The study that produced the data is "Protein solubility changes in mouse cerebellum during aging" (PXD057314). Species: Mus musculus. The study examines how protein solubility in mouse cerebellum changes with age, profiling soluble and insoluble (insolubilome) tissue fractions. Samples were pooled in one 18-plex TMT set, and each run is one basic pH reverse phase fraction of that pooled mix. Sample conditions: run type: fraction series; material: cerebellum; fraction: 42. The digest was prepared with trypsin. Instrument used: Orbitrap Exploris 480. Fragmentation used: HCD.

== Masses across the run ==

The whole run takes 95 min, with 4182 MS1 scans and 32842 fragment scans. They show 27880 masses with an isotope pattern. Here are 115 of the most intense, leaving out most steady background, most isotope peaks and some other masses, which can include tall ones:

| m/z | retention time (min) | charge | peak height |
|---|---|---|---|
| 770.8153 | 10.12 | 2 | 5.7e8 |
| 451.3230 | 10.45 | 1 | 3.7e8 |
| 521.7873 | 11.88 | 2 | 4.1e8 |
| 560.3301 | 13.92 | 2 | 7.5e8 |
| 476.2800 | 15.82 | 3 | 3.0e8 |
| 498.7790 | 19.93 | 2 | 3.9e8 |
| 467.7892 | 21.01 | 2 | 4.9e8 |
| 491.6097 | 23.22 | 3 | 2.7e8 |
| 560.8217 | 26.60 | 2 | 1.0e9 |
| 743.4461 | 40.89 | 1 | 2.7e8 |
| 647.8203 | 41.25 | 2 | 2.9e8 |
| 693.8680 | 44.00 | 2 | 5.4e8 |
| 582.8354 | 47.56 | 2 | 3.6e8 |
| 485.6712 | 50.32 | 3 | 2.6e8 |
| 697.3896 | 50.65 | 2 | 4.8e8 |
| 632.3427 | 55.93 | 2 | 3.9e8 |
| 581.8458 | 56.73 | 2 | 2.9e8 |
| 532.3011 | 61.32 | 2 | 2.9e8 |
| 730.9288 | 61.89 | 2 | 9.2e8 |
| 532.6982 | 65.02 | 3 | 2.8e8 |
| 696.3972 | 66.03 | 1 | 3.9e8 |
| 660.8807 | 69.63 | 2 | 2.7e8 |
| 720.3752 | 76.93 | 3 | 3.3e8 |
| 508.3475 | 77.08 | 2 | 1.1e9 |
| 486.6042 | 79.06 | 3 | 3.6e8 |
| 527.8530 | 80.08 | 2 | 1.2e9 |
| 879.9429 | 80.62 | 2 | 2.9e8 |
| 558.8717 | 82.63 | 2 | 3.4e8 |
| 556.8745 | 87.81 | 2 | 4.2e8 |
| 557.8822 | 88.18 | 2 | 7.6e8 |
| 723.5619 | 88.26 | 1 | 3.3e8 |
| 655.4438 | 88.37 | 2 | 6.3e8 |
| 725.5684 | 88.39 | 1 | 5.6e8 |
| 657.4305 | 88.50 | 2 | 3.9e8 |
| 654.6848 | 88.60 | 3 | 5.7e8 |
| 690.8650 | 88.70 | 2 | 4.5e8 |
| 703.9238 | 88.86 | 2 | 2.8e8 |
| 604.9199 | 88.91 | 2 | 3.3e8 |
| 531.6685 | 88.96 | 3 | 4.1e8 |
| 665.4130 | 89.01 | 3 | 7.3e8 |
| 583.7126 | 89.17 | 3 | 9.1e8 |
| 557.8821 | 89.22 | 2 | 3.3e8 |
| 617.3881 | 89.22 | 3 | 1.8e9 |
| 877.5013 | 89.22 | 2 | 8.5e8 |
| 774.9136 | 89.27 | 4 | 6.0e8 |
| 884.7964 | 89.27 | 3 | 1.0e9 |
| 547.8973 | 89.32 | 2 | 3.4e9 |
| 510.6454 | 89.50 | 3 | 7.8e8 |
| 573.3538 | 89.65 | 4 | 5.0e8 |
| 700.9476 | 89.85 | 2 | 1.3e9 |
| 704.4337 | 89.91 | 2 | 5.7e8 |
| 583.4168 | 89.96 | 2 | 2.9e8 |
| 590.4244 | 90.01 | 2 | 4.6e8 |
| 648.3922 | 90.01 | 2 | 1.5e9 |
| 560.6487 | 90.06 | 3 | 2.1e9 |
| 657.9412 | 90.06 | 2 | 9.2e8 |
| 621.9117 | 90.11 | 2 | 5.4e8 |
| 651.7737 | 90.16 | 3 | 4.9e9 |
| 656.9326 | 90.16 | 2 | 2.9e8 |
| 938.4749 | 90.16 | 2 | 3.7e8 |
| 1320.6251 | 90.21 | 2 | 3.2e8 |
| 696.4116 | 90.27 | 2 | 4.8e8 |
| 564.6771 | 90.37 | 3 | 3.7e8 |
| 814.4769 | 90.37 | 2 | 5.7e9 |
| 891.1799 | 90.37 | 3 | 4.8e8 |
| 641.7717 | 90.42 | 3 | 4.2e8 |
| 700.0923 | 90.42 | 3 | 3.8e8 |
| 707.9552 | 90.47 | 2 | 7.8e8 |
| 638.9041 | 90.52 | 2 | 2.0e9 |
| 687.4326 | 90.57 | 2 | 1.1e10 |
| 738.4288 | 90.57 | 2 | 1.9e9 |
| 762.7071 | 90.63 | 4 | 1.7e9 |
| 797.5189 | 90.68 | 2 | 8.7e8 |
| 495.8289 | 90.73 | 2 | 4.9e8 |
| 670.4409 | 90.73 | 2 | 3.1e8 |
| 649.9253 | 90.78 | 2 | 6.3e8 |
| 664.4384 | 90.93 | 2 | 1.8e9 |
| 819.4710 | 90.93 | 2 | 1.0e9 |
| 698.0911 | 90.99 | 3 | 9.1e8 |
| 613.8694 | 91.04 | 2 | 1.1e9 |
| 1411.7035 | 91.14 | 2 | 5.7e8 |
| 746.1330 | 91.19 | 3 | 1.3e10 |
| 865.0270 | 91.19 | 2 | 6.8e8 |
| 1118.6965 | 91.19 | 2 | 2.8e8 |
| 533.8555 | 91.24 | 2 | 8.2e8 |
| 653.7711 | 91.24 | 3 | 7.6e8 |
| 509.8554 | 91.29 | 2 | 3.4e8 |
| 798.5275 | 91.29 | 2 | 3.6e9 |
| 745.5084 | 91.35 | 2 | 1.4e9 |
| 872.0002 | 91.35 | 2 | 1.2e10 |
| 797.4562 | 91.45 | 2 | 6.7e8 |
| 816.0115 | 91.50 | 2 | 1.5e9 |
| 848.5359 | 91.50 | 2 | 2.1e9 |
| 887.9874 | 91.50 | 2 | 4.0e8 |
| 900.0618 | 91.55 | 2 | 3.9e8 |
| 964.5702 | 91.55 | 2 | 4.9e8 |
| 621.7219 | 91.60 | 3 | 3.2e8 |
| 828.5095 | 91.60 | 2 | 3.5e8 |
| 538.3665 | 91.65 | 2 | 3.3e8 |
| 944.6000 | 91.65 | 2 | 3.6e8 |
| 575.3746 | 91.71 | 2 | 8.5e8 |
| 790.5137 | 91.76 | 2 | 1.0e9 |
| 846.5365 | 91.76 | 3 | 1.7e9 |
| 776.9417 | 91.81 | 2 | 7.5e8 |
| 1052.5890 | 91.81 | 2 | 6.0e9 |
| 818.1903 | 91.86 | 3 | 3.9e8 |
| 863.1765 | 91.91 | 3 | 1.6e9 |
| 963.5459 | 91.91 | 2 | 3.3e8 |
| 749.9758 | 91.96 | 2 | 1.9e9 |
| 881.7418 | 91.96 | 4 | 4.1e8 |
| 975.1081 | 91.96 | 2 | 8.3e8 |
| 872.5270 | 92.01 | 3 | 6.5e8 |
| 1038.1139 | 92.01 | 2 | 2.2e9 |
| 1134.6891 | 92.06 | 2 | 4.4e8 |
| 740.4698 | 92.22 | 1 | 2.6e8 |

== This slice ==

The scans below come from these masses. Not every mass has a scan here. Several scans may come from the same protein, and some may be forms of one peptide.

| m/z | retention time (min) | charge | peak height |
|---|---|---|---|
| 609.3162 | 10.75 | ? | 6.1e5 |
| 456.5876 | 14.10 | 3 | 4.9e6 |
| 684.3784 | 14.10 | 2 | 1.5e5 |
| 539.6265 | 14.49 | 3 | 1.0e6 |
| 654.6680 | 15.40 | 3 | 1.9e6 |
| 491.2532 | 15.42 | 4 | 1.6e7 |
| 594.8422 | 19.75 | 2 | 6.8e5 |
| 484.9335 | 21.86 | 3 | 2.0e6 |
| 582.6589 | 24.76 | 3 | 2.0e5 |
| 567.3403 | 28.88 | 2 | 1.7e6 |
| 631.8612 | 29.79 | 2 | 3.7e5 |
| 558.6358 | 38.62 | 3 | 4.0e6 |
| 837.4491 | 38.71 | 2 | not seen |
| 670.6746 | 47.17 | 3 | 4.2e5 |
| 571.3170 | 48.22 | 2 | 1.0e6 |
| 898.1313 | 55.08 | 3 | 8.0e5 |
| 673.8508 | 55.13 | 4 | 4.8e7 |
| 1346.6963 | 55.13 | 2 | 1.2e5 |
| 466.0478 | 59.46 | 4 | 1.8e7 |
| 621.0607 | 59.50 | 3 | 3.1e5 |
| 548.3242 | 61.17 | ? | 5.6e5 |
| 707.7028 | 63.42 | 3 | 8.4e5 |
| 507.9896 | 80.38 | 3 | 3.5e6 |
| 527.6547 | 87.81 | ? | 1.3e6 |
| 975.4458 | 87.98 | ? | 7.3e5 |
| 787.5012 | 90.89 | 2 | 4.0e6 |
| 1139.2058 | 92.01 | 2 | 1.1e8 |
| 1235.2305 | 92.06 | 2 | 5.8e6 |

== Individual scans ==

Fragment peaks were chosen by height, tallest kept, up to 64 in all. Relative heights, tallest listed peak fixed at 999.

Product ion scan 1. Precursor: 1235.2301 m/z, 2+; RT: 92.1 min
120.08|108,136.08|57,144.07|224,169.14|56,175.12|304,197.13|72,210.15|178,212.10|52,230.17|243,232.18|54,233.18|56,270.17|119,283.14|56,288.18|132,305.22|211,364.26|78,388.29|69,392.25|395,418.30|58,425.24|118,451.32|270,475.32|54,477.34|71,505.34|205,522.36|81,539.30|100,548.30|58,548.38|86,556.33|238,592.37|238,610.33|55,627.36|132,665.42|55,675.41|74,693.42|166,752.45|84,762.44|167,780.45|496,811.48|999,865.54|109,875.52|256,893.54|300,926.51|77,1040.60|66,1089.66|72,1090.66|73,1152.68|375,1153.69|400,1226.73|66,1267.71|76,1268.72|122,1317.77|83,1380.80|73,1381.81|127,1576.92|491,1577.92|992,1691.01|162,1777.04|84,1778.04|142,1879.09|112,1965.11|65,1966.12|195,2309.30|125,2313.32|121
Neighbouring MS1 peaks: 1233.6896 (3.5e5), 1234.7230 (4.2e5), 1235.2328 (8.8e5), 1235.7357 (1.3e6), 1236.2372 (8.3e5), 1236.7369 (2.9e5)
Matched peaks: y1 = 175.12, y5 = 556.33, y6 = 627.36, y8 = 811.48, y9 = 926.51, y11 = 1152.68, y12 = 1267.71, y13 = 1380.80, y15 = 1576.92, y17 = 1777.04, y19 = 1965.11, b1 = 392.25, b2 = 505.34, b3 = 592.37, b4 = 693.42, b5 = 780.45, b6 = 893.54, b8 = 1089.66, b10 = 1317.77, y5-NH3 = 539.30, y6-NH3 = 610.33, b4-H2O = 675.41, b5-H2O = 762.44, b6-H2O = 875.52, a1 = 364.26, a2 = 477.34, a4 = 665.42, a5 = 752.45, a6 = 865.54, internal PV-CO = 169.14, internal PV = 197.13, internal PN = 212.10, internal APN = 283.14, internal PVLD = 425.24, cleaved tag = 305.22, b8+i = 1090.66, y11+i = 1153.69, y17+i = 1778.04
Ranked matches:
* (+304.21)-SISTSLPVLDLIDAIAPNAVR | firm
Protein: Plastin-1 (Pls1, Q3V0K9)

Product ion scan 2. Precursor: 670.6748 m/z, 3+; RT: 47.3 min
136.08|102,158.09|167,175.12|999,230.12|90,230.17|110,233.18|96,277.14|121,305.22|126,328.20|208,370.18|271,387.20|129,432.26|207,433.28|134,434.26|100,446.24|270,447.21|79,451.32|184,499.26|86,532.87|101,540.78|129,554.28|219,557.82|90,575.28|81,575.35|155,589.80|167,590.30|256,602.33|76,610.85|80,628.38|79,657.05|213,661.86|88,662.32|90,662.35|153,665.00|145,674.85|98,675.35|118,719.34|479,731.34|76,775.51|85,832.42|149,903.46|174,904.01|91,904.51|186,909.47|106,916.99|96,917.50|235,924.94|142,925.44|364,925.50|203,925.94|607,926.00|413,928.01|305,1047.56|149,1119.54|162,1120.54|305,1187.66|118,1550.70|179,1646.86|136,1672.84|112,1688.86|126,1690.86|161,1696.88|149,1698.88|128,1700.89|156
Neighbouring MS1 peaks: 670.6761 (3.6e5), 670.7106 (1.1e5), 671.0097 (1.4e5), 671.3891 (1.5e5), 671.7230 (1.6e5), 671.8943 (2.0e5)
Matched peaks: y1 = 175.12, y3 = 387.20, y5 = 575.28, y6 = 662.32, y7 = 719.34, y8 = 832.42, y9 = 903.46, y11 = 1119.54, b5^2 = 446.24, b7^2 = 554.28, b8^2 = 589.80, b10^2 = 674.85, y1-NH3 = 158.09, y3-NH3 = 370.18, b3-NH3 = 628.38, precursor-NH3^3 = 665.00, cleaved tag = 305.22, b10^2+i = 675.35
Ranked matches:
* (+304.21)-RPSMDSEALGSTSPDR | firm
Protein: Rho guanine nucleotide exchange factor 17 (Arhgef17, Q80U35)

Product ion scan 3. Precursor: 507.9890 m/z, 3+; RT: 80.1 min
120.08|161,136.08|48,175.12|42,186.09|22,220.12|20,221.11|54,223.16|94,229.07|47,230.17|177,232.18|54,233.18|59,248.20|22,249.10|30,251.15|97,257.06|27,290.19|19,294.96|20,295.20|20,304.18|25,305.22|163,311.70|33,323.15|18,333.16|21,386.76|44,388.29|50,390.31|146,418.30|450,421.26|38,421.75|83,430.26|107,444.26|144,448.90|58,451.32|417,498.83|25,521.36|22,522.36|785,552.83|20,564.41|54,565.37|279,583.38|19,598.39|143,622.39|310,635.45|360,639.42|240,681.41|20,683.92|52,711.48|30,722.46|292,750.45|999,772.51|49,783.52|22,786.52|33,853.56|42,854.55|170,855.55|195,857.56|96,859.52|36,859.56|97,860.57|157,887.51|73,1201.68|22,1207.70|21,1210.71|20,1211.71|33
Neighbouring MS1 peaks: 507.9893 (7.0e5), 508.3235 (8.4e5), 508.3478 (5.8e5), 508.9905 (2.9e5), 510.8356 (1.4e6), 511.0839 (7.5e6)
Matched peaks: y1 = 451.32, y2 = 522.36, y3 = 635.45, y4 = 772.51, y4^2 = 386.76, y7^2 = 552.83, b1 = 418.30, b2 = 565.37, b3 = 622.39, b4 = 750.45, b5 = 887.51, b5^2 = 444.26, a1 = 390.31, a4 = 722.46, a5 = 859.52, internal GQ = 186.09, internal HL-CO = 223.16, internal HL = 251.15, internal GQH = 323.15, internal FGQ = 333.16, imm. F = 120.08, cleaved tag = 305.22
Ranked matches:
* (+304.21)-LFGQHLAK(+304.21) | firm
Protein: Torsin-1A (Tor1a, Q9ER39)

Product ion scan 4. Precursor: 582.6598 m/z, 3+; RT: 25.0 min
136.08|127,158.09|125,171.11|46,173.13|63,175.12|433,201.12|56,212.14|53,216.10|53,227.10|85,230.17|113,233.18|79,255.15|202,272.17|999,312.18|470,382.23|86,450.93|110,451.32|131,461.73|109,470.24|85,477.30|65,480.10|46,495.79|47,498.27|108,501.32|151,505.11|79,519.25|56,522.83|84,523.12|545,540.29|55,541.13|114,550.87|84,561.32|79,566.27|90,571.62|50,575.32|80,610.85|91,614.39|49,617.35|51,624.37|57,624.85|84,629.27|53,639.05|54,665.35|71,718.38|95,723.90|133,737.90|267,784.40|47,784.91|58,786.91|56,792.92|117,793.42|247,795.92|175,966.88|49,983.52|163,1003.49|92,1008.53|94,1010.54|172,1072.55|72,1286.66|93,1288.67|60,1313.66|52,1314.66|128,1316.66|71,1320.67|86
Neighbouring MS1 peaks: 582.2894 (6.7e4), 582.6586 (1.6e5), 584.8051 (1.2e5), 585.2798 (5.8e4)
Matched peaks: y1 = 175.12, y2 = 272.17, y4 = 498.27, y9 = 983.52, b4^2 = 382.23, b8^2 = 575.32, b9^2 = 624.85, b11^2 = 737.90, y1-NH3 = 158.09, y2-NH3 = 255.15
Ranked matches:
* (+304.21)-TNSRPTSTVPEPR | good
Protein: B cell CLL/lymphoma 7C (Bcl7c, A0A0U1RNX8)

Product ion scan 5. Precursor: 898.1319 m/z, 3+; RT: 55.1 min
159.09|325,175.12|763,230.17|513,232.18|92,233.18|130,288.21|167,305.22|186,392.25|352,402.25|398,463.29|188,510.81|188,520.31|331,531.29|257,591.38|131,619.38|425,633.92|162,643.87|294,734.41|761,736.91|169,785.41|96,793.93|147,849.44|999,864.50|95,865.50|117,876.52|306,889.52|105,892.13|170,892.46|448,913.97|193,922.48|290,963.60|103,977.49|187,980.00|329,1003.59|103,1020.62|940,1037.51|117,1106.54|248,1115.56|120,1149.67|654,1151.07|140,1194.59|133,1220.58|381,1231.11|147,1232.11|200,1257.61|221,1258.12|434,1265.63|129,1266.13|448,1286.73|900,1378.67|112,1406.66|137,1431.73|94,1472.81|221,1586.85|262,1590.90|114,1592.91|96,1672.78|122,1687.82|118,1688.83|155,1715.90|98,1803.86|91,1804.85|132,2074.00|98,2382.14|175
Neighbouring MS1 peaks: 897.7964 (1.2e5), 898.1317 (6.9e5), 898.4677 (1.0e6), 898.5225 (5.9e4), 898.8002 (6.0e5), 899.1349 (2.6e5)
Matched peaks: y1 = 175.12, y2 = 288.21, y3 = 402.25, y4 = 531.29, y5 = 963.60, y6 = 1020.62, y6^2 = 510.81, y7 = 1149.67, y8 = 1286.73, y8^2 = 643.87, y9 = 1472.81, y9^2 = 736.91, y10 = 1586.85, y10^2 = 793.93, y11 = 1715.90, y12^2 = 922.48, y13^2 = 980.00, y14 = 2074.00, y14^2 = 1037.51, y16^2 = 1115.56, y17^2 = 1151.07, b1 = 392.25, b2 = 463.29, b3 = 520.31, b4 = 619.38, b5 = 734.41, b6 = 849.44, b7 = 977.49, b8 = 1106.54, b9 = 1220.58, b10 = 1406.66, y6-NH3 = 1003.59, y10-NH3^2 = 785.41, y12-NH3^2 = 913.97, b16-NH3^2 = 1194.59, a4 = 591.38, a10 = 1378.67, precursor-H2O^3 = 892.13, precursor-NH3^3 = 892.46, imm. W = 159.09, cleaved tag = 305.22
Ranked matches:
* (+304.21)-SAGVDDQENWHEGK(+304.21)ENIR | firm
Protein: Cytosol aminopeptidase (Lap3, Q9CPY7)

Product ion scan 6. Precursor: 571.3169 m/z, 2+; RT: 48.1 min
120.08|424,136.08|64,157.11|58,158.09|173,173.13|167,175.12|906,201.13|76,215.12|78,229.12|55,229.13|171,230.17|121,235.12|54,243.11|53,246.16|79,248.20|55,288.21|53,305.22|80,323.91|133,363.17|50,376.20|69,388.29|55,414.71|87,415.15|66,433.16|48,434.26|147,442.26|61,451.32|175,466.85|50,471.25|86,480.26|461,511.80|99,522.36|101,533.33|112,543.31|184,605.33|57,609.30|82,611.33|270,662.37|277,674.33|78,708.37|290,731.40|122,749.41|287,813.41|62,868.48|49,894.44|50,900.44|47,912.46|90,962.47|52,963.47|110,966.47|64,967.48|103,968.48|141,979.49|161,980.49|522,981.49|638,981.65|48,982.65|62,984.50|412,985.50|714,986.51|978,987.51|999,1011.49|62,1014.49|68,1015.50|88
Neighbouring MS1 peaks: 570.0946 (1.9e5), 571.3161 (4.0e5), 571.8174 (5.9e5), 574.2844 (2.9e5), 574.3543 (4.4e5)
Matched peaks: y1 = 175.12, y2 = 246.16, y4 = 480.26, y5 = 609.30, y6 = 708.37, b1 = 434.26, b2 = 533.33, b3 = 662.37, b4 = 749.41, y1-H2O = 157.11, y1-NH3 = 158.09, y2-NH3 = 229.13, y3-NH3 = 376.20, b4-H2O = 731.40, imm. F = 120.08, cleaved tag = 305.22
Ranked matches:
* (+304.21)-EVESFAR | firm
Protein: Probable glutathione peroxidase 8 (Gpx8, Q9D7B7)

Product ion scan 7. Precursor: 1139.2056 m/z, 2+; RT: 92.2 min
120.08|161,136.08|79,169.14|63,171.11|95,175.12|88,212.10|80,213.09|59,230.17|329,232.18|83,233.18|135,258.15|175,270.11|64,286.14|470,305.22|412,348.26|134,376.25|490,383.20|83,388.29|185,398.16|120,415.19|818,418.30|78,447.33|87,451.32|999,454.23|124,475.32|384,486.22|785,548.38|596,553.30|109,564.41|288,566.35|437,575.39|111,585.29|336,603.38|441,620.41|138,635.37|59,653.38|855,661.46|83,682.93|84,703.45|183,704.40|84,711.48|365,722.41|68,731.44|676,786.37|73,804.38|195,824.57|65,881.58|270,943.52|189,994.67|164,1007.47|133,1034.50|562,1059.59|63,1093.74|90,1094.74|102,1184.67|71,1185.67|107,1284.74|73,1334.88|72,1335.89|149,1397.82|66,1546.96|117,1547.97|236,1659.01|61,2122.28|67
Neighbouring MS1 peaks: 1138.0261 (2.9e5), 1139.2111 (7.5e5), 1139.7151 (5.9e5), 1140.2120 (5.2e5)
Matched peaks: y1 = 451.32, y2 = 564.41, y3 = 711.48, y4 = 824.57, y5 = 881.58, y6 = 994.67, y7 = 1093.74, y10 = 1334.88, y12 = 1546.96, b1 = 376.25, b2 = 475.32, b3 = 603.38, b4 = 731.44, b6 = 943.52, b9 = 1184.67, a1 = 348.26, a2 = 447.33, a3 = 575.39, a4 = 703.45, internal PDG = 270.11, internal DGL = 286.14, internal PDGL = 383.20, internal PDGLA = 454.23, internal PDGLAV = 553.30, imm. F = 120.08, cleaved tag = 305.22, y7+i = 1094.74
Ranked matches:
* (+304.21)-AVQQPDGLAVLGIFLK(+304.21) | firm
Protein: Carbonic anhydrase 2 (Ca2, P00920)

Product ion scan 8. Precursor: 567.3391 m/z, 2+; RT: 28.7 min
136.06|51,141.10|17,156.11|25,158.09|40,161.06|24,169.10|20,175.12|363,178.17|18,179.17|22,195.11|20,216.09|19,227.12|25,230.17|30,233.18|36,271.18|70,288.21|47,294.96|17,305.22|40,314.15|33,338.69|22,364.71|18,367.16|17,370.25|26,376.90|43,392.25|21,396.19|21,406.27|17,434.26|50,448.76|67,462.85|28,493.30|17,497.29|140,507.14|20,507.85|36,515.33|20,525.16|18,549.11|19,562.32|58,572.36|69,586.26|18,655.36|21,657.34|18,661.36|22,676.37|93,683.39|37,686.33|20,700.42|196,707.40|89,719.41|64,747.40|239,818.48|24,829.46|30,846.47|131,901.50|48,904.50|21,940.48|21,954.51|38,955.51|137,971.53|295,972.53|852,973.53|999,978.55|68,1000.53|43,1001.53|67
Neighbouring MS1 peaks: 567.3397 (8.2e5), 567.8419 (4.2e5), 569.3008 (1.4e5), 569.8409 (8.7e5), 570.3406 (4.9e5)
Matched peaks: y1 = 175.12, y2 = 288.21, y5 = 515.33, y6 = 572.36, y7 = 700.42, b1 = 434.26, b2 = 562.32, b4 = 676.37, b5 = 747.40, b6 = 846.47, y1-NH3 = 158.09, y2-NH3 = 271.18, y3-NH3 = 370.25, y7-NH3 = 683.39, a1 = 406.27, a5 = 719.41, a6 = 818.48, internal QGGA = 314.15, cleaved tag = 305.22
Ranked matches:
* (+304.21)-EQGGAVLR | firm
Protein: Peregrin (Brpf1, B2RRD7)

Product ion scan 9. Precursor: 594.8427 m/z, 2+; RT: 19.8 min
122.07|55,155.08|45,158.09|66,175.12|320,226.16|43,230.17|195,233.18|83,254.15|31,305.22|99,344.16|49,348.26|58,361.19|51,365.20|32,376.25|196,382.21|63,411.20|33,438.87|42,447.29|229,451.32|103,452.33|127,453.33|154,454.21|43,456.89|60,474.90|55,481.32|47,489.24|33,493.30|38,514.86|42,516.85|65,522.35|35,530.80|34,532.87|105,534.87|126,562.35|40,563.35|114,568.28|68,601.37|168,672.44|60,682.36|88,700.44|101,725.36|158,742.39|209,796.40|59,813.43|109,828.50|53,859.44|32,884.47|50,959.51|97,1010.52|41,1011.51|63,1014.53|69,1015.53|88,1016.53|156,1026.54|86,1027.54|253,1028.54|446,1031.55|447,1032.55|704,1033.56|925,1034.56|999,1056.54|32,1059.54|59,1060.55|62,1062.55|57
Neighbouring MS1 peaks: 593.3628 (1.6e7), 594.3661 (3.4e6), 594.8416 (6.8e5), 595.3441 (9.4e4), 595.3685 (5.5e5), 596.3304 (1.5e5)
Matched peaks: y1 = 175.12, y3 = 361.19, y4 = 489.24, y7 = 742.39, y8 = 813.43, b1 = 376.25, b2 = 447.29, b4 = 601.37, b5 = 700.44, b6 = 828.50, y1-NH3 = 158.09, y3-NH3 = 344.16, y7-NH3 = 725.36, y8-NH3 = 796.40, a1 = 348.26, a5 = 672.44, internal PGV = 254.15, internal PGVQ = 382.21, internal PGVQGE = 568.28, cleaved tag = 305.22
Ranked matches:
* (+304.21)-AAPGVQGER | firm
Protein: Proline-rich transmembrane protein 3 (Prrt3, Q6PE13)

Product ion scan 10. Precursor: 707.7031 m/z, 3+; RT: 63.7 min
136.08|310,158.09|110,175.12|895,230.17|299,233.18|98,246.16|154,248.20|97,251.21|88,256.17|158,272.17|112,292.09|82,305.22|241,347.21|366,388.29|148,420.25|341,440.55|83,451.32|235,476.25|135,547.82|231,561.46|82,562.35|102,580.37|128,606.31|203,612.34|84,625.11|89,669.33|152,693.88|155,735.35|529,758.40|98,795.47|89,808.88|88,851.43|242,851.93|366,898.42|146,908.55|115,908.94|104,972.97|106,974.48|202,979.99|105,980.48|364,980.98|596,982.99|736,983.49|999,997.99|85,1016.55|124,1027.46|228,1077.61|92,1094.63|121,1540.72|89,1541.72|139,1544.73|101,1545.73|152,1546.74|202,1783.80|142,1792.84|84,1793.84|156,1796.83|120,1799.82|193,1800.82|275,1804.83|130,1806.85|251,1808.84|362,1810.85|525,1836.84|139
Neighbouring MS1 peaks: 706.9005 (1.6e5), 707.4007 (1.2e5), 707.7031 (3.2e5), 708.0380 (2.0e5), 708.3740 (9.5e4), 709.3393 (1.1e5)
Matched peaks: y1 = 175.12, y2 = 246.16, y3 = 347.21, y4 = 476.25, y5 = 908.55, y6 = 1094.63, y6^2 = 547.82, y7^2 = 612.34, y8^2 = 693.88, y9^2 = 758.40, y11^2 = 851.43, b1 = 420.25, b3 = 606.31, b4 = 735.35, b5 = 898.42, b6 = 1027.46, y1-NH3 = 158.09, y6-NH3 = 1077.61, imm. Y = 136.08, cleaved tag = 305.22, y11^2+i = 851.93
Ranked matches:
* (+304.21)-DGEEYEWK(+304.21)ETAR | firm
Protein: Sodium bicarbonate cotransporter 3 (Slc4a7, Q8BTY2)

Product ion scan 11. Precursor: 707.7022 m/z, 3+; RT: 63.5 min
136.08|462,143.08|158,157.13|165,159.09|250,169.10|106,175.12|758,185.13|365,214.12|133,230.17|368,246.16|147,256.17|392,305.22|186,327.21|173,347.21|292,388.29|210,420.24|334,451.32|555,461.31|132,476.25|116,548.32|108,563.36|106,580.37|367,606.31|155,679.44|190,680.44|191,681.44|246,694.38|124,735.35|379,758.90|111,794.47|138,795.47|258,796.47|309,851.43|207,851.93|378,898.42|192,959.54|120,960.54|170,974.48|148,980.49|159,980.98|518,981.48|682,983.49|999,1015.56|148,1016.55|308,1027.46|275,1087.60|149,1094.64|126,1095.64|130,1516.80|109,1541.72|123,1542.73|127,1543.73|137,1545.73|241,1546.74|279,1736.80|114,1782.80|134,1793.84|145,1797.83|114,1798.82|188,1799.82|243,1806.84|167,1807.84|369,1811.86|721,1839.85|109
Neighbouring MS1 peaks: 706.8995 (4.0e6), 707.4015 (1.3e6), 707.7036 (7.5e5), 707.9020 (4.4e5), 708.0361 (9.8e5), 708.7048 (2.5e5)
The same precursor as scan 10 and at about the same time. The peaks in common include that scan's b5, b6, y1, y2, y3, y4, y6 and y11^2.
Matched peaks: y1 = 175.12, y2 = 246.16, y3 = 347.21, y4 = 476.25, y6 = 1094.64, y11^2 = 851.43, b1 = 420.24, b3 = 606.31, b4 = 735.35, b5 = 898.42, b6 = 1027.46, imm. Y = 136.08, imm. W = 159.09, cleaved tag = 305.22, y11^2+i = 851.93, y6+i = 1095.64
Ranked matches:
* (+304.21)-DGEEYEWK(+304.21)ETAR | firm
Protein: Sodium bicarbonate cotransporter 3 (Slc4a7, Q8BTY2)

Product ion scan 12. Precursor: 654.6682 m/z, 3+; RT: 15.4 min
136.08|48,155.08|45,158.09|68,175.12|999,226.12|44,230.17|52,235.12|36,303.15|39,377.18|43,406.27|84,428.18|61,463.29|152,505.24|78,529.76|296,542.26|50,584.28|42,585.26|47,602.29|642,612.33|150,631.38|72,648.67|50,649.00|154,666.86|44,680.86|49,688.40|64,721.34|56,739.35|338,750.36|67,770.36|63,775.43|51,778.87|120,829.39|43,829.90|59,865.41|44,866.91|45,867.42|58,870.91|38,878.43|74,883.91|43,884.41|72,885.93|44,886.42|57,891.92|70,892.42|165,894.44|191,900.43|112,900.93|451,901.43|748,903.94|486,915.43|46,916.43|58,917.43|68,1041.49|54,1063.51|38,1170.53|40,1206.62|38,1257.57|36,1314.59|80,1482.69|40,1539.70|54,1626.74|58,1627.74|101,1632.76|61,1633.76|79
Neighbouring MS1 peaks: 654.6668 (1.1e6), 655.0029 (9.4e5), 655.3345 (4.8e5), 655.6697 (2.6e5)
Matched peaks: y1 = 175.12, y3 = 377.18, y5 = 505.24, y6 = 602.29, y7 = 739.35, y9^2 = 529.76, y14^2 = 750.36, y15^2 = 778.87, b1 = 406.27, b2 = 463.29, b4 = 631.38, b5 = 688.40, b6 = 775.43, b9^2 = 612.33, b10^2 = 680.86, b15^2 = 894.44, y1-NH3 = 158.09, y6-H2O = 584.28, y6-NH3 = 585.26, y7-H2O = 721.34, y8-NH3 = 878.43, y9-NH3 = 1041.49, y10-NH3 = 1170.53, y11-NH3 = 1257.57, y12-NH3 = 1314.59, y14-NH3 = 1482.69, y15-NH3 = 1539.70, y15-NH3^2 = 770.36, b9-NH3 = 1206.62, b15-NH3^2 = 885.93, precursor-H2O^3 = 648.67, precursor-NH3^3 = 649.00, internal GP = 155.08, internal GPA = 226.12, internal HP = 235.12, internal PGASD = 428.18, imm. Y = 136.08
Ranked matches:
* (+304.21)-TGPAGSEYRHPGASDR | firm
Protein: Pleiotropic regulator 1 (Plrg1, Q922V4)

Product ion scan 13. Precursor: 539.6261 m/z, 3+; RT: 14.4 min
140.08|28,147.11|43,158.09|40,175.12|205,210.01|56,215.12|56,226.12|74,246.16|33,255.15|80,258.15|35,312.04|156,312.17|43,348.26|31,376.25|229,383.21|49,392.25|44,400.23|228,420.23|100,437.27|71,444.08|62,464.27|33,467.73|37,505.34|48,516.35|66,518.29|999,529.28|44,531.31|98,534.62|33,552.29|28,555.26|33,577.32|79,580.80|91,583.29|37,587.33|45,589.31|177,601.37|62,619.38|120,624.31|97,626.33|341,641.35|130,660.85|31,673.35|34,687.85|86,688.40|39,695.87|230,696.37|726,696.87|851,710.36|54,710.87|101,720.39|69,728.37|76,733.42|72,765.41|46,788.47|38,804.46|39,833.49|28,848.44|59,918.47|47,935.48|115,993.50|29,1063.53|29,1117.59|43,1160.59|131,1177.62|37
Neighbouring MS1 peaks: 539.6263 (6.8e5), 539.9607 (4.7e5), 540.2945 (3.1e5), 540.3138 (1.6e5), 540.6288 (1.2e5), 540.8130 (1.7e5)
Matched peaks: y1 = 175.12, y4 = 400.23, y5 = 529.28, y6 = 626.33, b1 = 376.25, b3 = 601.37, b4 = 688.40, b10^2 = 673.35, y1-NH3 = 158.09, y2-NH3 = 255.15, y3-NH3 = 312.17, y4-NH3 = 383.21, y7-NH3 = 765.41, y11-CH4SO = 1177.62, a1 = 348.26, precursor-CH4SO^3 = 518.29, internal AGP = 226.12
Ranked matches:
* (+304.21)-APQSM(+15.99)RPEAGPR | firm
Protein: von Willebrand factor A domain-containing protein 1 (Vwa1, Q8R2Z5)

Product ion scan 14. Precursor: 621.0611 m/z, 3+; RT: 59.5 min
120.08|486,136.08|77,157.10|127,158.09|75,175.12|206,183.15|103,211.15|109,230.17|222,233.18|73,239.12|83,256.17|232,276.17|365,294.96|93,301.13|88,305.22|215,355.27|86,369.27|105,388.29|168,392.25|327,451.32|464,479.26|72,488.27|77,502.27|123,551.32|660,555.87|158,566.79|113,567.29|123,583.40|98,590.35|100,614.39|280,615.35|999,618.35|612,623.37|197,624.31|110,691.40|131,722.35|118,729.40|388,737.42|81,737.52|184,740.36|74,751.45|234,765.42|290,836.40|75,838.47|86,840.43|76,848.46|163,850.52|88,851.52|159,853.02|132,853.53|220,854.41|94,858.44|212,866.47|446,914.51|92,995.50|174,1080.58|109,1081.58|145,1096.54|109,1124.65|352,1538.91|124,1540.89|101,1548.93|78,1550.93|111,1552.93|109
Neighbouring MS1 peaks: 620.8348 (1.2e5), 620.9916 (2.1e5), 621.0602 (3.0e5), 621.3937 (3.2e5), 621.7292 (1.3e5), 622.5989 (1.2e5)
Matched peaks: y1 = 451.32, y2 = 614.39, y3 = 751.45, y4 = 914.51, y6 = 1124.65, b1 = 737.52, b1^2 = 369.27, b4^2 = 555.87, imm. Y = 136.08, cleaved tag = 305.22
Ranked matches:
* (+304.21)-K(+304.21)PLYHYK(+304.21) | firm
Protein: non-specific serine/threonine protein kinase (Tnik, B2RY17)
Likely co-fragmented peptide: (+304.21)-SPEFTHENPLETR (3+), giving y1 = 175.12, y2 = 276.17, y5 = 615.35, b3 = 618.35, y6 = 729.40, b4 = 765.42, y7 = 858.44, b5 = 866.47, y8 = 995.50, y9 = 1096.54

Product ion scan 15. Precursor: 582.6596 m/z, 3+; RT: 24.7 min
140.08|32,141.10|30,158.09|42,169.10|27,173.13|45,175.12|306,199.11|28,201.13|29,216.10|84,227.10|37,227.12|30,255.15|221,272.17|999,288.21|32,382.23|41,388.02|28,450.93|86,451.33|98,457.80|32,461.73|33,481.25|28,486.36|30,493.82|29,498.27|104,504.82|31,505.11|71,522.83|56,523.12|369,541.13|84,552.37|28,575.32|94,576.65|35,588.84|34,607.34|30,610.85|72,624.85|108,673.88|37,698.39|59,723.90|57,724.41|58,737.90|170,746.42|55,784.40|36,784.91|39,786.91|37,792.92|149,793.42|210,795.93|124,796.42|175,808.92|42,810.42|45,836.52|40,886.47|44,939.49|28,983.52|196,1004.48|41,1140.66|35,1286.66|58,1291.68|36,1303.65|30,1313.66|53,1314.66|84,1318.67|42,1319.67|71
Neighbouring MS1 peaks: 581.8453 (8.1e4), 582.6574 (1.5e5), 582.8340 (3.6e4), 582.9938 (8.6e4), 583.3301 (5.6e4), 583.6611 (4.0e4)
Same precursor as scan 4 and at about the same time. Shared peaks include that scan's b4^2, b8^2, b9^2, b11^2, y1, y2, y4 and y9.
Matched peaks: y1 = 175.12, y2 = 272.17, y4 = 498.27, y6 = 698.39, y8 = 886.47, y9 = 983.52, b3 = 607.34, b4^2 = 382.23, b8^2 = 575.32, b9^2 = 624.85, b11^2 = 737.90, y1-NH3 = 158.09, y2-NH3 = 255.15, y4-NH3 = 481.25, b4-NH3 = 746.42, precursor-H2O^3 = 576.65, internal TV-CO = 173.13, internal PT = 199.11, internal TV = 201.13, internal PE = 227.10
Ranked matches:
* (+304.21)-TNSRPTSTVPEPR | firm
Protein: B cell CLL/lymphoma 7C (Bcl7c, A0A0U1RNX8)

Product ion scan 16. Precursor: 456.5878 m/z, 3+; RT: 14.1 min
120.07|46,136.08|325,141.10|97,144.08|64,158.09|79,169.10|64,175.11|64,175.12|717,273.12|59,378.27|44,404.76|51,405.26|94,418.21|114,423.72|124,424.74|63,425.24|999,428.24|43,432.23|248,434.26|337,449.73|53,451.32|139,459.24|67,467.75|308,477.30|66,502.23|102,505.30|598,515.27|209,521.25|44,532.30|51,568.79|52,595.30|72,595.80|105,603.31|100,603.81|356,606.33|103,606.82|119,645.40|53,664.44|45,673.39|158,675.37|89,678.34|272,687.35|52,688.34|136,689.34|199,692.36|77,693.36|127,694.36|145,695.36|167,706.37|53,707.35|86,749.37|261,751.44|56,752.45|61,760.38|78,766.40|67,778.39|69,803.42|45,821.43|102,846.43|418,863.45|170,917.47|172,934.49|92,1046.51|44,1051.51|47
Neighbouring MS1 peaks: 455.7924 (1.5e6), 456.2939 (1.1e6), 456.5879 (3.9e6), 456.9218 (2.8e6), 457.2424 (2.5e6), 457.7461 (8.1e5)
Matched peaks: y1 = 175.12, y4 = 532.30, y5 = 695.36, y6 = 766.40, y7 = 863.45, y7^2 = 432.23, y8 = 934.49, y8^2 = 467.75, b1 = 434.26, b2 = 505.30, b4 = 673.39, y1-NH3 = 158.09, y3-NH3 = 428.24, y4-NH3 = 515.27, y5-NH3 = 678.34, y6-NH3 = 749.37, y7-NH3 = 846.43, y7-NH3^2 = 423.72, y8-NH3 = 917.47, y8-NH3^2 = 459.24, a2 = 477.30, a4 = 645.40, internal AP-CO = 141.10, internal AP = 169.10, internal YSNR = 521.25, internal PAYSNR = 689.34, imm. Y = 136.08
Ranked matches:
* (+304.21)-EAPAYSNRR | firm
Protein: SH3 and multiple ankyrin repeat domains protein 2 (Shank2, Q80Z38)

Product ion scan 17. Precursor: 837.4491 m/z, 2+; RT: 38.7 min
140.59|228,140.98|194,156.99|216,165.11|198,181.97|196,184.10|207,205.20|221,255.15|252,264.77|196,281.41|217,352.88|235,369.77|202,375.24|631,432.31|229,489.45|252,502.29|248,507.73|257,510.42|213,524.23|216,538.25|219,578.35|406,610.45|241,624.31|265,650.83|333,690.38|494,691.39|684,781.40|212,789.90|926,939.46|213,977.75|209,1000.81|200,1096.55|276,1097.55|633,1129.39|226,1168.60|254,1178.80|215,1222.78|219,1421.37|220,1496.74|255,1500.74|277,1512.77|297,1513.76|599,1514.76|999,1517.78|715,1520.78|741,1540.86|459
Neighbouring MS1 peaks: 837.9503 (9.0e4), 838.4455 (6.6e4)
Matched peaks: y3 = 375.24, y6 = 690.38, y10 = 1096.55, b3 = 578.35
Ranked matches:
* (+304.21)-TTAPGHDLSDTVR | good
Protein: Leucine-rich repeat and calponin homology domain-containing protein 1 (Lrch1, P62046)

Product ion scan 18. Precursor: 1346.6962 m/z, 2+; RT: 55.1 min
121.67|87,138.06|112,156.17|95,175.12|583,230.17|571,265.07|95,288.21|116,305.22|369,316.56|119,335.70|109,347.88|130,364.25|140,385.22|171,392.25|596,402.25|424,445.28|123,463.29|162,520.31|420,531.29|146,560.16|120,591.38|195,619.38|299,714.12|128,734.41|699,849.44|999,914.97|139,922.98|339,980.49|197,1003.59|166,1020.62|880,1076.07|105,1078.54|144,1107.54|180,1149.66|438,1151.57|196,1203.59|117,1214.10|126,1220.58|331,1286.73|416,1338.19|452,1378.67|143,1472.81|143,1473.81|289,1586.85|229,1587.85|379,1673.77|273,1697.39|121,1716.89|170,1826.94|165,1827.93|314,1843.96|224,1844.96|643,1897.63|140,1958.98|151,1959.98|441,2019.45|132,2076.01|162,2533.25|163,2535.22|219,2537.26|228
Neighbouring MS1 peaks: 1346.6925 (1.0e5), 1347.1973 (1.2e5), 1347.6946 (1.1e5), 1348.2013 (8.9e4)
Same neutral mass as scan 5, at another charge and at about the same time. Shared peaks include scan 5's y2, y3, y4, y6, y7, y8, y9 and y10.
Matched peaks: y1 = 175.12, y2 = 288.21, y3 = 402.25, y4 = 531.29, y6 = 1020.62, y7 = 1149.66, y8 = 1286.73, y9 = 1472.81, y10 = 1586.85, y12 = 1843.96, y13 = 1958.98, b1 = 392.25, b2 = 463.29, b3 = 520.31, b4 = 619.38, b5 = 734.41, b6 = 849.44, b9 = 1220.58, y3-NH3 = 385.22, y6-NH3 = 1003.59, y12-NH3 = 1826.94, b2-H2O = 445.28, a1 = 364.25, a4 = 591.38, precursor-NH3^2 = 1338.19, cleaved tag = 305.22, y10+i = 1587.85, y12-NH3+i = 1827.93
Ranked matches:
* (+304.21)-SAGVDDQENWHEGK(+304.21)ENIR | firm
Protein: Cytosol aminopeptidase (Lap3, Q9CPY7)

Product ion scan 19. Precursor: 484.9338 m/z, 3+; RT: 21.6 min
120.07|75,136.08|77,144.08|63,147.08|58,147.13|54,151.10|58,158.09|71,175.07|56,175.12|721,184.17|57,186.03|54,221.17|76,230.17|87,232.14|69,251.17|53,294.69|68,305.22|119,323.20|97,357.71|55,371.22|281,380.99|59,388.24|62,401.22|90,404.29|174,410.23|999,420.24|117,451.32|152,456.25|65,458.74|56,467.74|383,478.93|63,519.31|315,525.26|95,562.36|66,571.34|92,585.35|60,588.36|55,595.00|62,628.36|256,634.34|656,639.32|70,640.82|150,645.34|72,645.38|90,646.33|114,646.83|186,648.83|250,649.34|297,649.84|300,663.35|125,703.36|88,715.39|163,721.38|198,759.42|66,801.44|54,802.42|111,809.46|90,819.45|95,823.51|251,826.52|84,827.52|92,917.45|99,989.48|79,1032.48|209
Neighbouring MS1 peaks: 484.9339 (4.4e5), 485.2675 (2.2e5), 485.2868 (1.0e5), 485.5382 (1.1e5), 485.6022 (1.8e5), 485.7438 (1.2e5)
Matched peaks: y1 = 175.12, y3 = 388.24, y4^2 = 251.17, y5 = 588.36, y5^2 = 294.69, y6 = 645.38, y6^2 = 323.20, y8 = 819.45, y8^2 = 410.23, y9^2 = 467.74, y10^2 = 525.26, b1 = 404.29, b2 = 519.31, b3 = 634.34, b4 = 721.38, y1-NH3 = 158.09, y3-NH3 = 371.22, y5-NH3 = 571.34, y6-NH3 = 628.36, y7-NH3 = 715.39, y7-H2O^2 = 357.71, y8-H2O = 801.44, y8-NH3 = 802.42, y8-H2O^2 = 401.22, y9-NH3 = 917.45, y9-H2O^2 = 458.74, y10-NH3 = 1032.48, b4-H2O = 703.36, precursor-H2O^3 = 478.93, internal SS-CO = 147.08, internal SS = 175.07, cleaved tag = 305.22
Ranked matches:
* (+304.21)-VDDSSGSIGRR | firm
Protein: Glycine--tRNA ligase (Gars1, Q9CZD3)

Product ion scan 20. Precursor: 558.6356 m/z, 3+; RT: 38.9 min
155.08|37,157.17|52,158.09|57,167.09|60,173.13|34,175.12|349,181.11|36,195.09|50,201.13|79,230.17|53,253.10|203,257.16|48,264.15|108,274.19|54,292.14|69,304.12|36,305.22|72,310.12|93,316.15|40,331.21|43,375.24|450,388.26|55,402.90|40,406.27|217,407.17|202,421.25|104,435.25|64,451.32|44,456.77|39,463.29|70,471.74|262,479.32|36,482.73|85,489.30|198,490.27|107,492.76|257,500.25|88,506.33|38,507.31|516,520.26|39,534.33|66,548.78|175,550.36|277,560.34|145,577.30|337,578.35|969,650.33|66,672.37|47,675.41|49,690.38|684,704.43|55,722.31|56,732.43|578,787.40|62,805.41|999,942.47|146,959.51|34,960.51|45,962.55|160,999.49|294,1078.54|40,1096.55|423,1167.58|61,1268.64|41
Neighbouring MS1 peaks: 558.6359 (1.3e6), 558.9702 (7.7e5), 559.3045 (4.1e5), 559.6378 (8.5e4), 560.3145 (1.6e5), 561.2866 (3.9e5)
Same neutral mass as scan 17, at another charge and at about the same time. The peaks in common include scan 17's b3, y3, y6 and y10.
Matched peaks: y1 = 175.12, y2 = 274.19, y3 = 375.24, y4 = 490.27, y5 = 577.30, y6 = 690.38, y7 = 805.41, y8 = 942.47, y8^2 = 471.74, y9 = 999.49, y9^2 = 500.25, y10 = 1096.55, y10^2 = 548.78, y11 = 1167.58, y12 = 1268.64, b1 = 406.27, b2 = 507.31, b3 = 578.35, b4 = 675.41, b5 = 732.43, b6^2 = 435.25, b7^2 = 492.76, b10^2 = 650.33, y1-NH3 = 158.09, y2-NH3 = 257.16, y6-H2O = 672.37, y7-H2O = 787.40, y10-H2O = 1078.54, b2-H2O = 489.30, b3-H2O = 560.34, a2 = 479.32, a3 = 550.36, a5 = 704.43, internal PG = 155.08, internal GH-CO = 167.09, internal LS-CO = 173.13, internal GH = 195.09, internal LS = 201.13, internal HD = 253.10, internal PGH = 292.14, internal SDT = 304.12, internal GHD = 310.12, internal DLS = 316.15, internal PGHD = 407.17, internal PGHDL = 520.26, cleaved tag = 305.22
Ranked matches:
* (+304.21)-TTAPGHDLSDTVR | firm
Protein: Leucine-rich repeat and calponin homology domain-containing protein 1 (Lrch1, P62046)

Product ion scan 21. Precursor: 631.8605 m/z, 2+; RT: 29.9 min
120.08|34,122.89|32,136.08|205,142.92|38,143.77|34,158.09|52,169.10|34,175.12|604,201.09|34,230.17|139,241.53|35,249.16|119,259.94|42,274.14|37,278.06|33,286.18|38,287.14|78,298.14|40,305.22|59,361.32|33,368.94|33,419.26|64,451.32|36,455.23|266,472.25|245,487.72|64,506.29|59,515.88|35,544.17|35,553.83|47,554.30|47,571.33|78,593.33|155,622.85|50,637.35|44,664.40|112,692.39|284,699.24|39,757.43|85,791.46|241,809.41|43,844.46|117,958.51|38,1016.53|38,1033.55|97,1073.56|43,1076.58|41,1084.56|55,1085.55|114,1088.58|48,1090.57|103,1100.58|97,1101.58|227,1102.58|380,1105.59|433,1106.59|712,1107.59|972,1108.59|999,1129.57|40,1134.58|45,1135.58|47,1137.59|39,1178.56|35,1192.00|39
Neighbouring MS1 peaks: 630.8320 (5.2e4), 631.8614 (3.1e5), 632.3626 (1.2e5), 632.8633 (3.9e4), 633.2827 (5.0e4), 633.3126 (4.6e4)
Matched peaks: y1 = 175.12, y4 = 472.25, y5 = 571.33, y7 = 757.43, y8 = 844.46, b1 = 419.26, b2 = 506.29, b3 = 593.33, b4 = 692.39, b5 = 791.46, y1-NH3 = 158.09, y2-NH3 = 287.14, y4-NH3 = 455.23, y5-NH3 = 554.30, a4 = 664.40, precursor-H2O^2 = 622.85, internal SSV = 274.14, internal SVV = 286.18, internal PAE = 298.14, cleaved tag = 305.22
Ranked matches:
* (+304.21)-NSSVVPAER | firm
Protein: Receptor-type tyrosine-protein phosphatase gamma (Ptprg, Q05909)

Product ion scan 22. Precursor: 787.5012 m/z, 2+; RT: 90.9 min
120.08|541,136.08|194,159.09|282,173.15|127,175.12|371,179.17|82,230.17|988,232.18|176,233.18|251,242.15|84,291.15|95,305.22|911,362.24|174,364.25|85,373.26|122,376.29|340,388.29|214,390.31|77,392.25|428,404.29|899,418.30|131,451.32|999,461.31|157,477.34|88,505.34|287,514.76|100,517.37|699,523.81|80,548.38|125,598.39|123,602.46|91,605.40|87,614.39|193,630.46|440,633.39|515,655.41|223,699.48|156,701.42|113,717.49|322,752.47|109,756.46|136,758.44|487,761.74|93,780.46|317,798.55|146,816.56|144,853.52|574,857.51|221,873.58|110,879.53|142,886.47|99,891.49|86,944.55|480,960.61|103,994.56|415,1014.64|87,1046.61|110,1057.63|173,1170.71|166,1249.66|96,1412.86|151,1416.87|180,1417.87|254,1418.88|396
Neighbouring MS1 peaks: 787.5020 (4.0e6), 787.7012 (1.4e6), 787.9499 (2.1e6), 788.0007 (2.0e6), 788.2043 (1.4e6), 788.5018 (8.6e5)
Matched peaks: y1 = 451.32, y2 = 614.39, y3 = 701.42, y4 = 758.44, y5 = 857.51, y6 = 944.55, y7 = 1057.63, y8 = 1170.71, b1 = 404.29, b2 = 517.37, b3 = 630.46, b4 = 717.49, b5 = 816.56, b6 = 873.58, b7 = 960.61, b4-H2O = 699.48, b5-H2O = 798.55, a1 = 376.29, a3 = 602.46, imm. Y = 136.08, cleaved tag = 305.22
Ranked matches:
* (+304.21)-VLISVGSYK(+304.21) | firm
Protein: Guanine nucleotide exchange protein SMCR8 (Smcr8, Q3UMB5)

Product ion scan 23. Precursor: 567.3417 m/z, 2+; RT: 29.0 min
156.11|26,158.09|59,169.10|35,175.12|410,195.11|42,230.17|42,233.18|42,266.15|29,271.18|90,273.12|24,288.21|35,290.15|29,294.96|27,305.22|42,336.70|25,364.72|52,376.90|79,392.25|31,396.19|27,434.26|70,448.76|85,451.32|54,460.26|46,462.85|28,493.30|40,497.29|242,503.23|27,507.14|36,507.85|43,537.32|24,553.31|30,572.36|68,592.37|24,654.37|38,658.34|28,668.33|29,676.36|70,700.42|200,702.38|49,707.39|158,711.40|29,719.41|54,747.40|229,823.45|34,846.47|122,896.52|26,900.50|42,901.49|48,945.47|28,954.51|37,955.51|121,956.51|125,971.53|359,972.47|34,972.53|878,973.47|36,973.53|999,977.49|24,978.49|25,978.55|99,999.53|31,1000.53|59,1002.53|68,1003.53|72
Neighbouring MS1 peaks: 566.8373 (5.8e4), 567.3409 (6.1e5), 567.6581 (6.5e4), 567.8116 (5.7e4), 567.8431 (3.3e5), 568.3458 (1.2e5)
Same precursor as scan 8 and at about the same time. The peaks in common include scan 8's b1, b4, b5, b6, y1, y2, y6 and y7.
Matched peaks: y1 = 175.12, y2 = 288.21, y6 = 572.36, y7 = 700.42, b1 = 434.26, b4 = 676.36, b5 = 747.40, b6 = 846.47, y1-NH3 = 158.09, y2-NH3 = 271.18, a5 = 719.41, cleaved tag = 305.22
Ranked matches:
* (+304.21)-EQGGAVLR | good
Protein: Peregrin (Brpf1, B2RRD7)

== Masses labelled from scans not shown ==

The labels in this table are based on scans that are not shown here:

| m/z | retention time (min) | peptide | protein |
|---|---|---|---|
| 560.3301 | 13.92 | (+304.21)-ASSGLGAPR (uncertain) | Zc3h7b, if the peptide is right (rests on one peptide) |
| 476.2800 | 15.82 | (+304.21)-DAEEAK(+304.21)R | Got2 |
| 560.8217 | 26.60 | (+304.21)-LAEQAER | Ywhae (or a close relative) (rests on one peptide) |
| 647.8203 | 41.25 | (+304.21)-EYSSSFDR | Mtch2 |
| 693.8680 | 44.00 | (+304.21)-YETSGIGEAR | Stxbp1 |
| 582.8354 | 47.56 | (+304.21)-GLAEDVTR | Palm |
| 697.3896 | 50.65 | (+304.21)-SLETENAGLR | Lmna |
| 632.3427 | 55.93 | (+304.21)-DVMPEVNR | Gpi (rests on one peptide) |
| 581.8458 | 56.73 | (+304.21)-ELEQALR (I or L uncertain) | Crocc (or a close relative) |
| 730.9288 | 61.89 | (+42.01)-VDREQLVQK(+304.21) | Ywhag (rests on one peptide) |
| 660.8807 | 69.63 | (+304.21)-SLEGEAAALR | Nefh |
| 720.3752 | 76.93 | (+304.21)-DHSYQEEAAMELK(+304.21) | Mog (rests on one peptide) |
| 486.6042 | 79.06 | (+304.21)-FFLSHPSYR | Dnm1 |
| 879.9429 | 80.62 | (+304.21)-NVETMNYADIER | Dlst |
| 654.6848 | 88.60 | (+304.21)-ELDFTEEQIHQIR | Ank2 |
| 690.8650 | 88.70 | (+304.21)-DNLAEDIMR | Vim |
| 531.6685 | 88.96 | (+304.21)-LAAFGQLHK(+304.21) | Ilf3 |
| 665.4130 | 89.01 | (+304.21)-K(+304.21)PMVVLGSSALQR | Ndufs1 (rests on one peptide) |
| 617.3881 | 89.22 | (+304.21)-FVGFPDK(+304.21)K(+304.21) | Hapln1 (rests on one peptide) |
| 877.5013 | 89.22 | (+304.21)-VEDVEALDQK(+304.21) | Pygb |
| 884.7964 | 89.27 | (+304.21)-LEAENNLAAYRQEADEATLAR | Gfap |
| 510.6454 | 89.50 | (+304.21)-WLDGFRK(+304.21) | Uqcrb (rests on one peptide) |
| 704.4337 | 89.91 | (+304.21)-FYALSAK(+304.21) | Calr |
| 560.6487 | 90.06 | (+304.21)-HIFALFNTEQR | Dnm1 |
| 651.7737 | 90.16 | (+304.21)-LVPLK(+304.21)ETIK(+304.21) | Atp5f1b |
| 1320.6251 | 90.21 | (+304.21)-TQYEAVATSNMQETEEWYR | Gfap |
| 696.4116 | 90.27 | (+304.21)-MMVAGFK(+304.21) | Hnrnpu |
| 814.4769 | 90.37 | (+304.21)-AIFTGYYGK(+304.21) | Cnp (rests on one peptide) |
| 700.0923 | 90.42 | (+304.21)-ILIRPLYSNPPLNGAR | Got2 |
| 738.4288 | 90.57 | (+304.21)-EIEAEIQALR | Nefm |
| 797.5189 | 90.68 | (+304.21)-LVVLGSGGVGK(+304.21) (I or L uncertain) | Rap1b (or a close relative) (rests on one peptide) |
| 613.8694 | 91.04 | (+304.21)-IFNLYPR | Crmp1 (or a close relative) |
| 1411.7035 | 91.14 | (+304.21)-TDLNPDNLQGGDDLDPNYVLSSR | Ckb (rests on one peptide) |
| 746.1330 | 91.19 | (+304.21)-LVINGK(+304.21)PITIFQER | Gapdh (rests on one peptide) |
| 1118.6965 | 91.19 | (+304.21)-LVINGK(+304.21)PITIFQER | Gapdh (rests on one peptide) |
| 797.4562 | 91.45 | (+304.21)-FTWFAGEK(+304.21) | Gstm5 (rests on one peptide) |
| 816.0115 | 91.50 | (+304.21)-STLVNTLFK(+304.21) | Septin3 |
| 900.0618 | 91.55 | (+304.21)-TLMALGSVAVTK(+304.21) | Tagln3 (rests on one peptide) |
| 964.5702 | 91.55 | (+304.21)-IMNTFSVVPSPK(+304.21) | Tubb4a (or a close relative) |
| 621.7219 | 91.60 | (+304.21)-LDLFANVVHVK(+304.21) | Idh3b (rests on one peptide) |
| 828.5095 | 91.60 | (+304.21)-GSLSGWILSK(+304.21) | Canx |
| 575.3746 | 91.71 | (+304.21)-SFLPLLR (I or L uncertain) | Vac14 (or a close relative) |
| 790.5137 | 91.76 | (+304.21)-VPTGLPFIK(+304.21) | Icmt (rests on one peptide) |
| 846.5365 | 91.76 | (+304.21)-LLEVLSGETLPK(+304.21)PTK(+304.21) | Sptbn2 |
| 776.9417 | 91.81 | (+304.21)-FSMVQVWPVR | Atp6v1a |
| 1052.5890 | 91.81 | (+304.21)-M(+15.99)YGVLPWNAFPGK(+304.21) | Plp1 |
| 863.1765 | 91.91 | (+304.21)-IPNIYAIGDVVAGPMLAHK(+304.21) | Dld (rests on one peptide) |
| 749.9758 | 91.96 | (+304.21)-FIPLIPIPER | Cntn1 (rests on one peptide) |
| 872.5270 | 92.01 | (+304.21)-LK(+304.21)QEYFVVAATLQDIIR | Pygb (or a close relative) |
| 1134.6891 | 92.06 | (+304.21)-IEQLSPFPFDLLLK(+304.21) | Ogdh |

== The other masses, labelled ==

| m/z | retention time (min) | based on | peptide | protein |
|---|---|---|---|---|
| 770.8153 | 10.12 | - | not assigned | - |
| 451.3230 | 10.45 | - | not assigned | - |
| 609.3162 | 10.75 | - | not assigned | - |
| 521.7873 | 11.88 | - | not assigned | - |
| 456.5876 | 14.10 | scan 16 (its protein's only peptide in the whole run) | (+304.21)-EAPAYSNRR | Shank2 (rests on one peptide) |
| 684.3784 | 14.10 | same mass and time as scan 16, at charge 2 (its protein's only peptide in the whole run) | (+304.21)-EAPAYSNRR | Shank2 (rests on one peptide) |
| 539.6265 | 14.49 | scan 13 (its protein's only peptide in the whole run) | (+304.21)-APQSM(+15.99)RPEAGPR | Vwa1 (rests on one peptide) |
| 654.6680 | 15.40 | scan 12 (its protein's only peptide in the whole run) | (+304.21)-TGPAGSEYRHPGASDR | Plrg1 (rests on one peptide) |
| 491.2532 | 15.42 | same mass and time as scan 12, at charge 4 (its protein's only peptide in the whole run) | (+304.21)-TGPAGSEYRHPGASDR | Plrg1 (rests on one peptide) |
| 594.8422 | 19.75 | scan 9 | (+304.21)-AAPGVQGER | Prrt3 |
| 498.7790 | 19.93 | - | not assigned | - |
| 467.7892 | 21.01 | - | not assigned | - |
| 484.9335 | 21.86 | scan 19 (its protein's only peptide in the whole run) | (+304.21)-VDDSSGSIGRR | Gars1 (rests on one peptide) |
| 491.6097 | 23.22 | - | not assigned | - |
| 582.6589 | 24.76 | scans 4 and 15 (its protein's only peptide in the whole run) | (+304.21)-TNSRPTSTVPEPR | Bcl7c (rests on one peptide) |
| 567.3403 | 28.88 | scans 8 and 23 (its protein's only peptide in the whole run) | (+304.21)-EQGGAVLR | Brpf1 (rests on one peptide) |
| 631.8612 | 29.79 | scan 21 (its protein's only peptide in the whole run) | (+304.21)-NSSVVPAER | Ptprg (rests on one peptide) |
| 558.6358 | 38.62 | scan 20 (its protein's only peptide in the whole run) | (+304.21)-TTAPGHDLSDTVR | Lrch1 (rests on one peptide) |
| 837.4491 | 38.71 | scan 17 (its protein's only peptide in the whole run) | (+304.21)-TTAPGHDLSDTVR | Lrch1 (rests on one peptide) |
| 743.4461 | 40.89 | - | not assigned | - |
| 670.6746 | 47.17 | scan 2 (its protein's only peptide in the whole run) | (+304.21)-RPSMDSEALGSTSPDR | Arhgef17 (rests on one peptide) |
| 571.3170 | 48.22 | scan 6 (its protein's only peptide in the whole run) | (+304.21)-EVESFAR | Gpx8 (rests on one peptide) |
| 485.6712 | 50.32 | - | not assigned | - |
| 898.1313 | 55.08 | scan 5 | (+304.21)-SAGVDDQENWHEGK(+304.21)ENIR | Lap3 |
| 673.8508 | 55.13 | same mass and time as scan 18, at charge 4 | (+304.21)-SAGVDDQENWHEGK(+304.21)ENIR | Lap3 |
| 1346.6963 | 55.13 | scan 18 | (+304.21)-SAGVDDQENWHEGK(+304.21)ENIR | Lap3 |
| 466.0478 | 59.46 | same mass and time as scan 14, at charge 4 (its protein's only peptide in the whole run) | (+304.21)-K(+304.21)PLYHYK(+304.21) | Tnik (rests on one peptide) |
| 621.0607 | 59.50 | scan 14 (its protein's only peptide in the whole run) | (+304.21)-K(+304.21)PLYHYK(+304.21) | Tnik (rests on one peptide) |
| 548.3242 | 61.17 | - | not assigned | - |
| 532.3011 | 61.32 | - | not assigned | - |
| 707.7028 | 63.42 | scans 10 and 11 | (+304.21)-DGEEYEWK(+304.21)ETAR | Slc4a7 |
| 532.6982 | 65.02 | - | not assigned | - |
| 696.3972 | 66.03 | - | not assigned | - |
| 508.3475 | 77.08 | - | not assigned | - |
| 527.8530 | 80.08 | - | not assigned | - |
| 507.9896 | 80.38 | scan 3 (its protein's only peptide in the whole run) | (+304.21)-LFGQHLAK(+304.21) | Tor1a (rests on one peptide) |
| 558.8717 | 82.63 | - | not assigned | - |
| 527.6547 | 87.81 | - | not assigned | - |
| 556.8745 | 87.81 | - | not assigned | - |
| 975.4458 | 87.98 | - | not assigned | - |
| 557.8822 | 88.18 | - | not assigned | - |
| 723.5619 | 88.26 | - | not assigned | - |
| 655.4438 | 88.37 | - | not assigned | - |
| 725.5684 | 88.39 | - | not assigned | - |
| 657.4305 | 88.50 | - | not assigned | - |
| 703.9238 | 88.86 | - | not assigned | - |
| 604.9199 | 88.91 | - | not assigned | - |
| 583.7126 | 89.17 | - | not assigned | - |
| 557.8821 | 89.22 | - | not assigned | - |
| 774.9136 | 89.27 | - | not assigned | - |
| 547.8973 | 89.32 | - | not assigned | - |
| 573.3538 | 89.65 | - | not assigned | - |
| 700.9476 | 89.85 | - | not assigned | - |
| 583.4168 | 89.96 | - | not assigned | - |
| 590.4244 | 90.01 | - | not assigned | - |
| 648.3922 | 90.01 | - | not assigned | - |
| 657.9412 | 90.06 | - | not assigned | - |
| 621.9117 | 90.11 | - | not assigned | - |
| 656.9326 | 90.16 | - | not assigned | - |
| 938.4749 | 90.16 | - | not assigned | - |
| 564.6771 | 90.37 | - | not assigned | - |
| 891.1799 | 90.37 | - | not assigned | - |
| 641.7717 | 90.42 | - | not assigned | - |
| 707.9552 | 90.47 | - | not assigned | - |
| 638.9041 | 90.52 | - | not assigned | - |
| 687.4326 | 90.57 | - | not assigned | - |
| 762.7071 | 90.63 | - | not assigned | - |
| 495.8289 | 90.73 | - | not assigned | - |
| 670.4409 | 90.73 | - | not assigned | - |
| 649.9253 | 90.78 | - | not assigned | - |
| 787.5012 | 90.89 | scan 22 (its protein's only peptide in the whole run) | (+304.21)-VLISVGSYK(+304.21) | Smcr8 (rests on one peptide) |
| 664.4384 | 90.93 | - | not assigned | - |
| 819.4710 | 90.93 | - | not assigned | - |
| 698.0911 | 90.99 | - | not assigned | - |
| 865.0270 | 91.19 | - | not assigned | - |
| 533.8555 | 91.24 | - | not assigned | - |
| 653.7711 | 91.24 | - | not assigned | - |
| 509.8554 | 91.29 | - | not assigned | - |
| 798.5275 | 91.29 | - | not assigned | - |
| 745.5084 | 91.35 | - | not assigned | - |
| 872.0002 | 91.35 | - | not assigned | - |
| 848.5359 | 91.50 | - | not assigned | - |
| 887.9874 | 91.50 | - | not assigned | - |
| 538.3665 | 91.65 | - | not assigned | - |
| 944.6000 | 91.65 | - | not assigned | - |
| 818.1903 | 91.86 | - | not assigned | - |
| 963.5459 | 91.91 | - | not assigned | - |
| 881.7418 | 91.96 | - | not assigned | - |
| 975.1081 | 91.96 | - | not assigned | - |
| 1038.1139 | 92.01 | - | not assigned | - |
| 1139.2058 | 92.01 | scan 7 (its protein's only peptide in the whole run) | (+304.21)-AVQQPDGLAVLGIFLK(+304.21) | Ca2 (rests on one peptide) |
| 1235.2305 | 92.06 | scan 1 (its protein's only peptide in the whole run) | (+304.21)-SISTSLPVLDLIDAIAPNAVR | Pls1 (rests on one peptide) |
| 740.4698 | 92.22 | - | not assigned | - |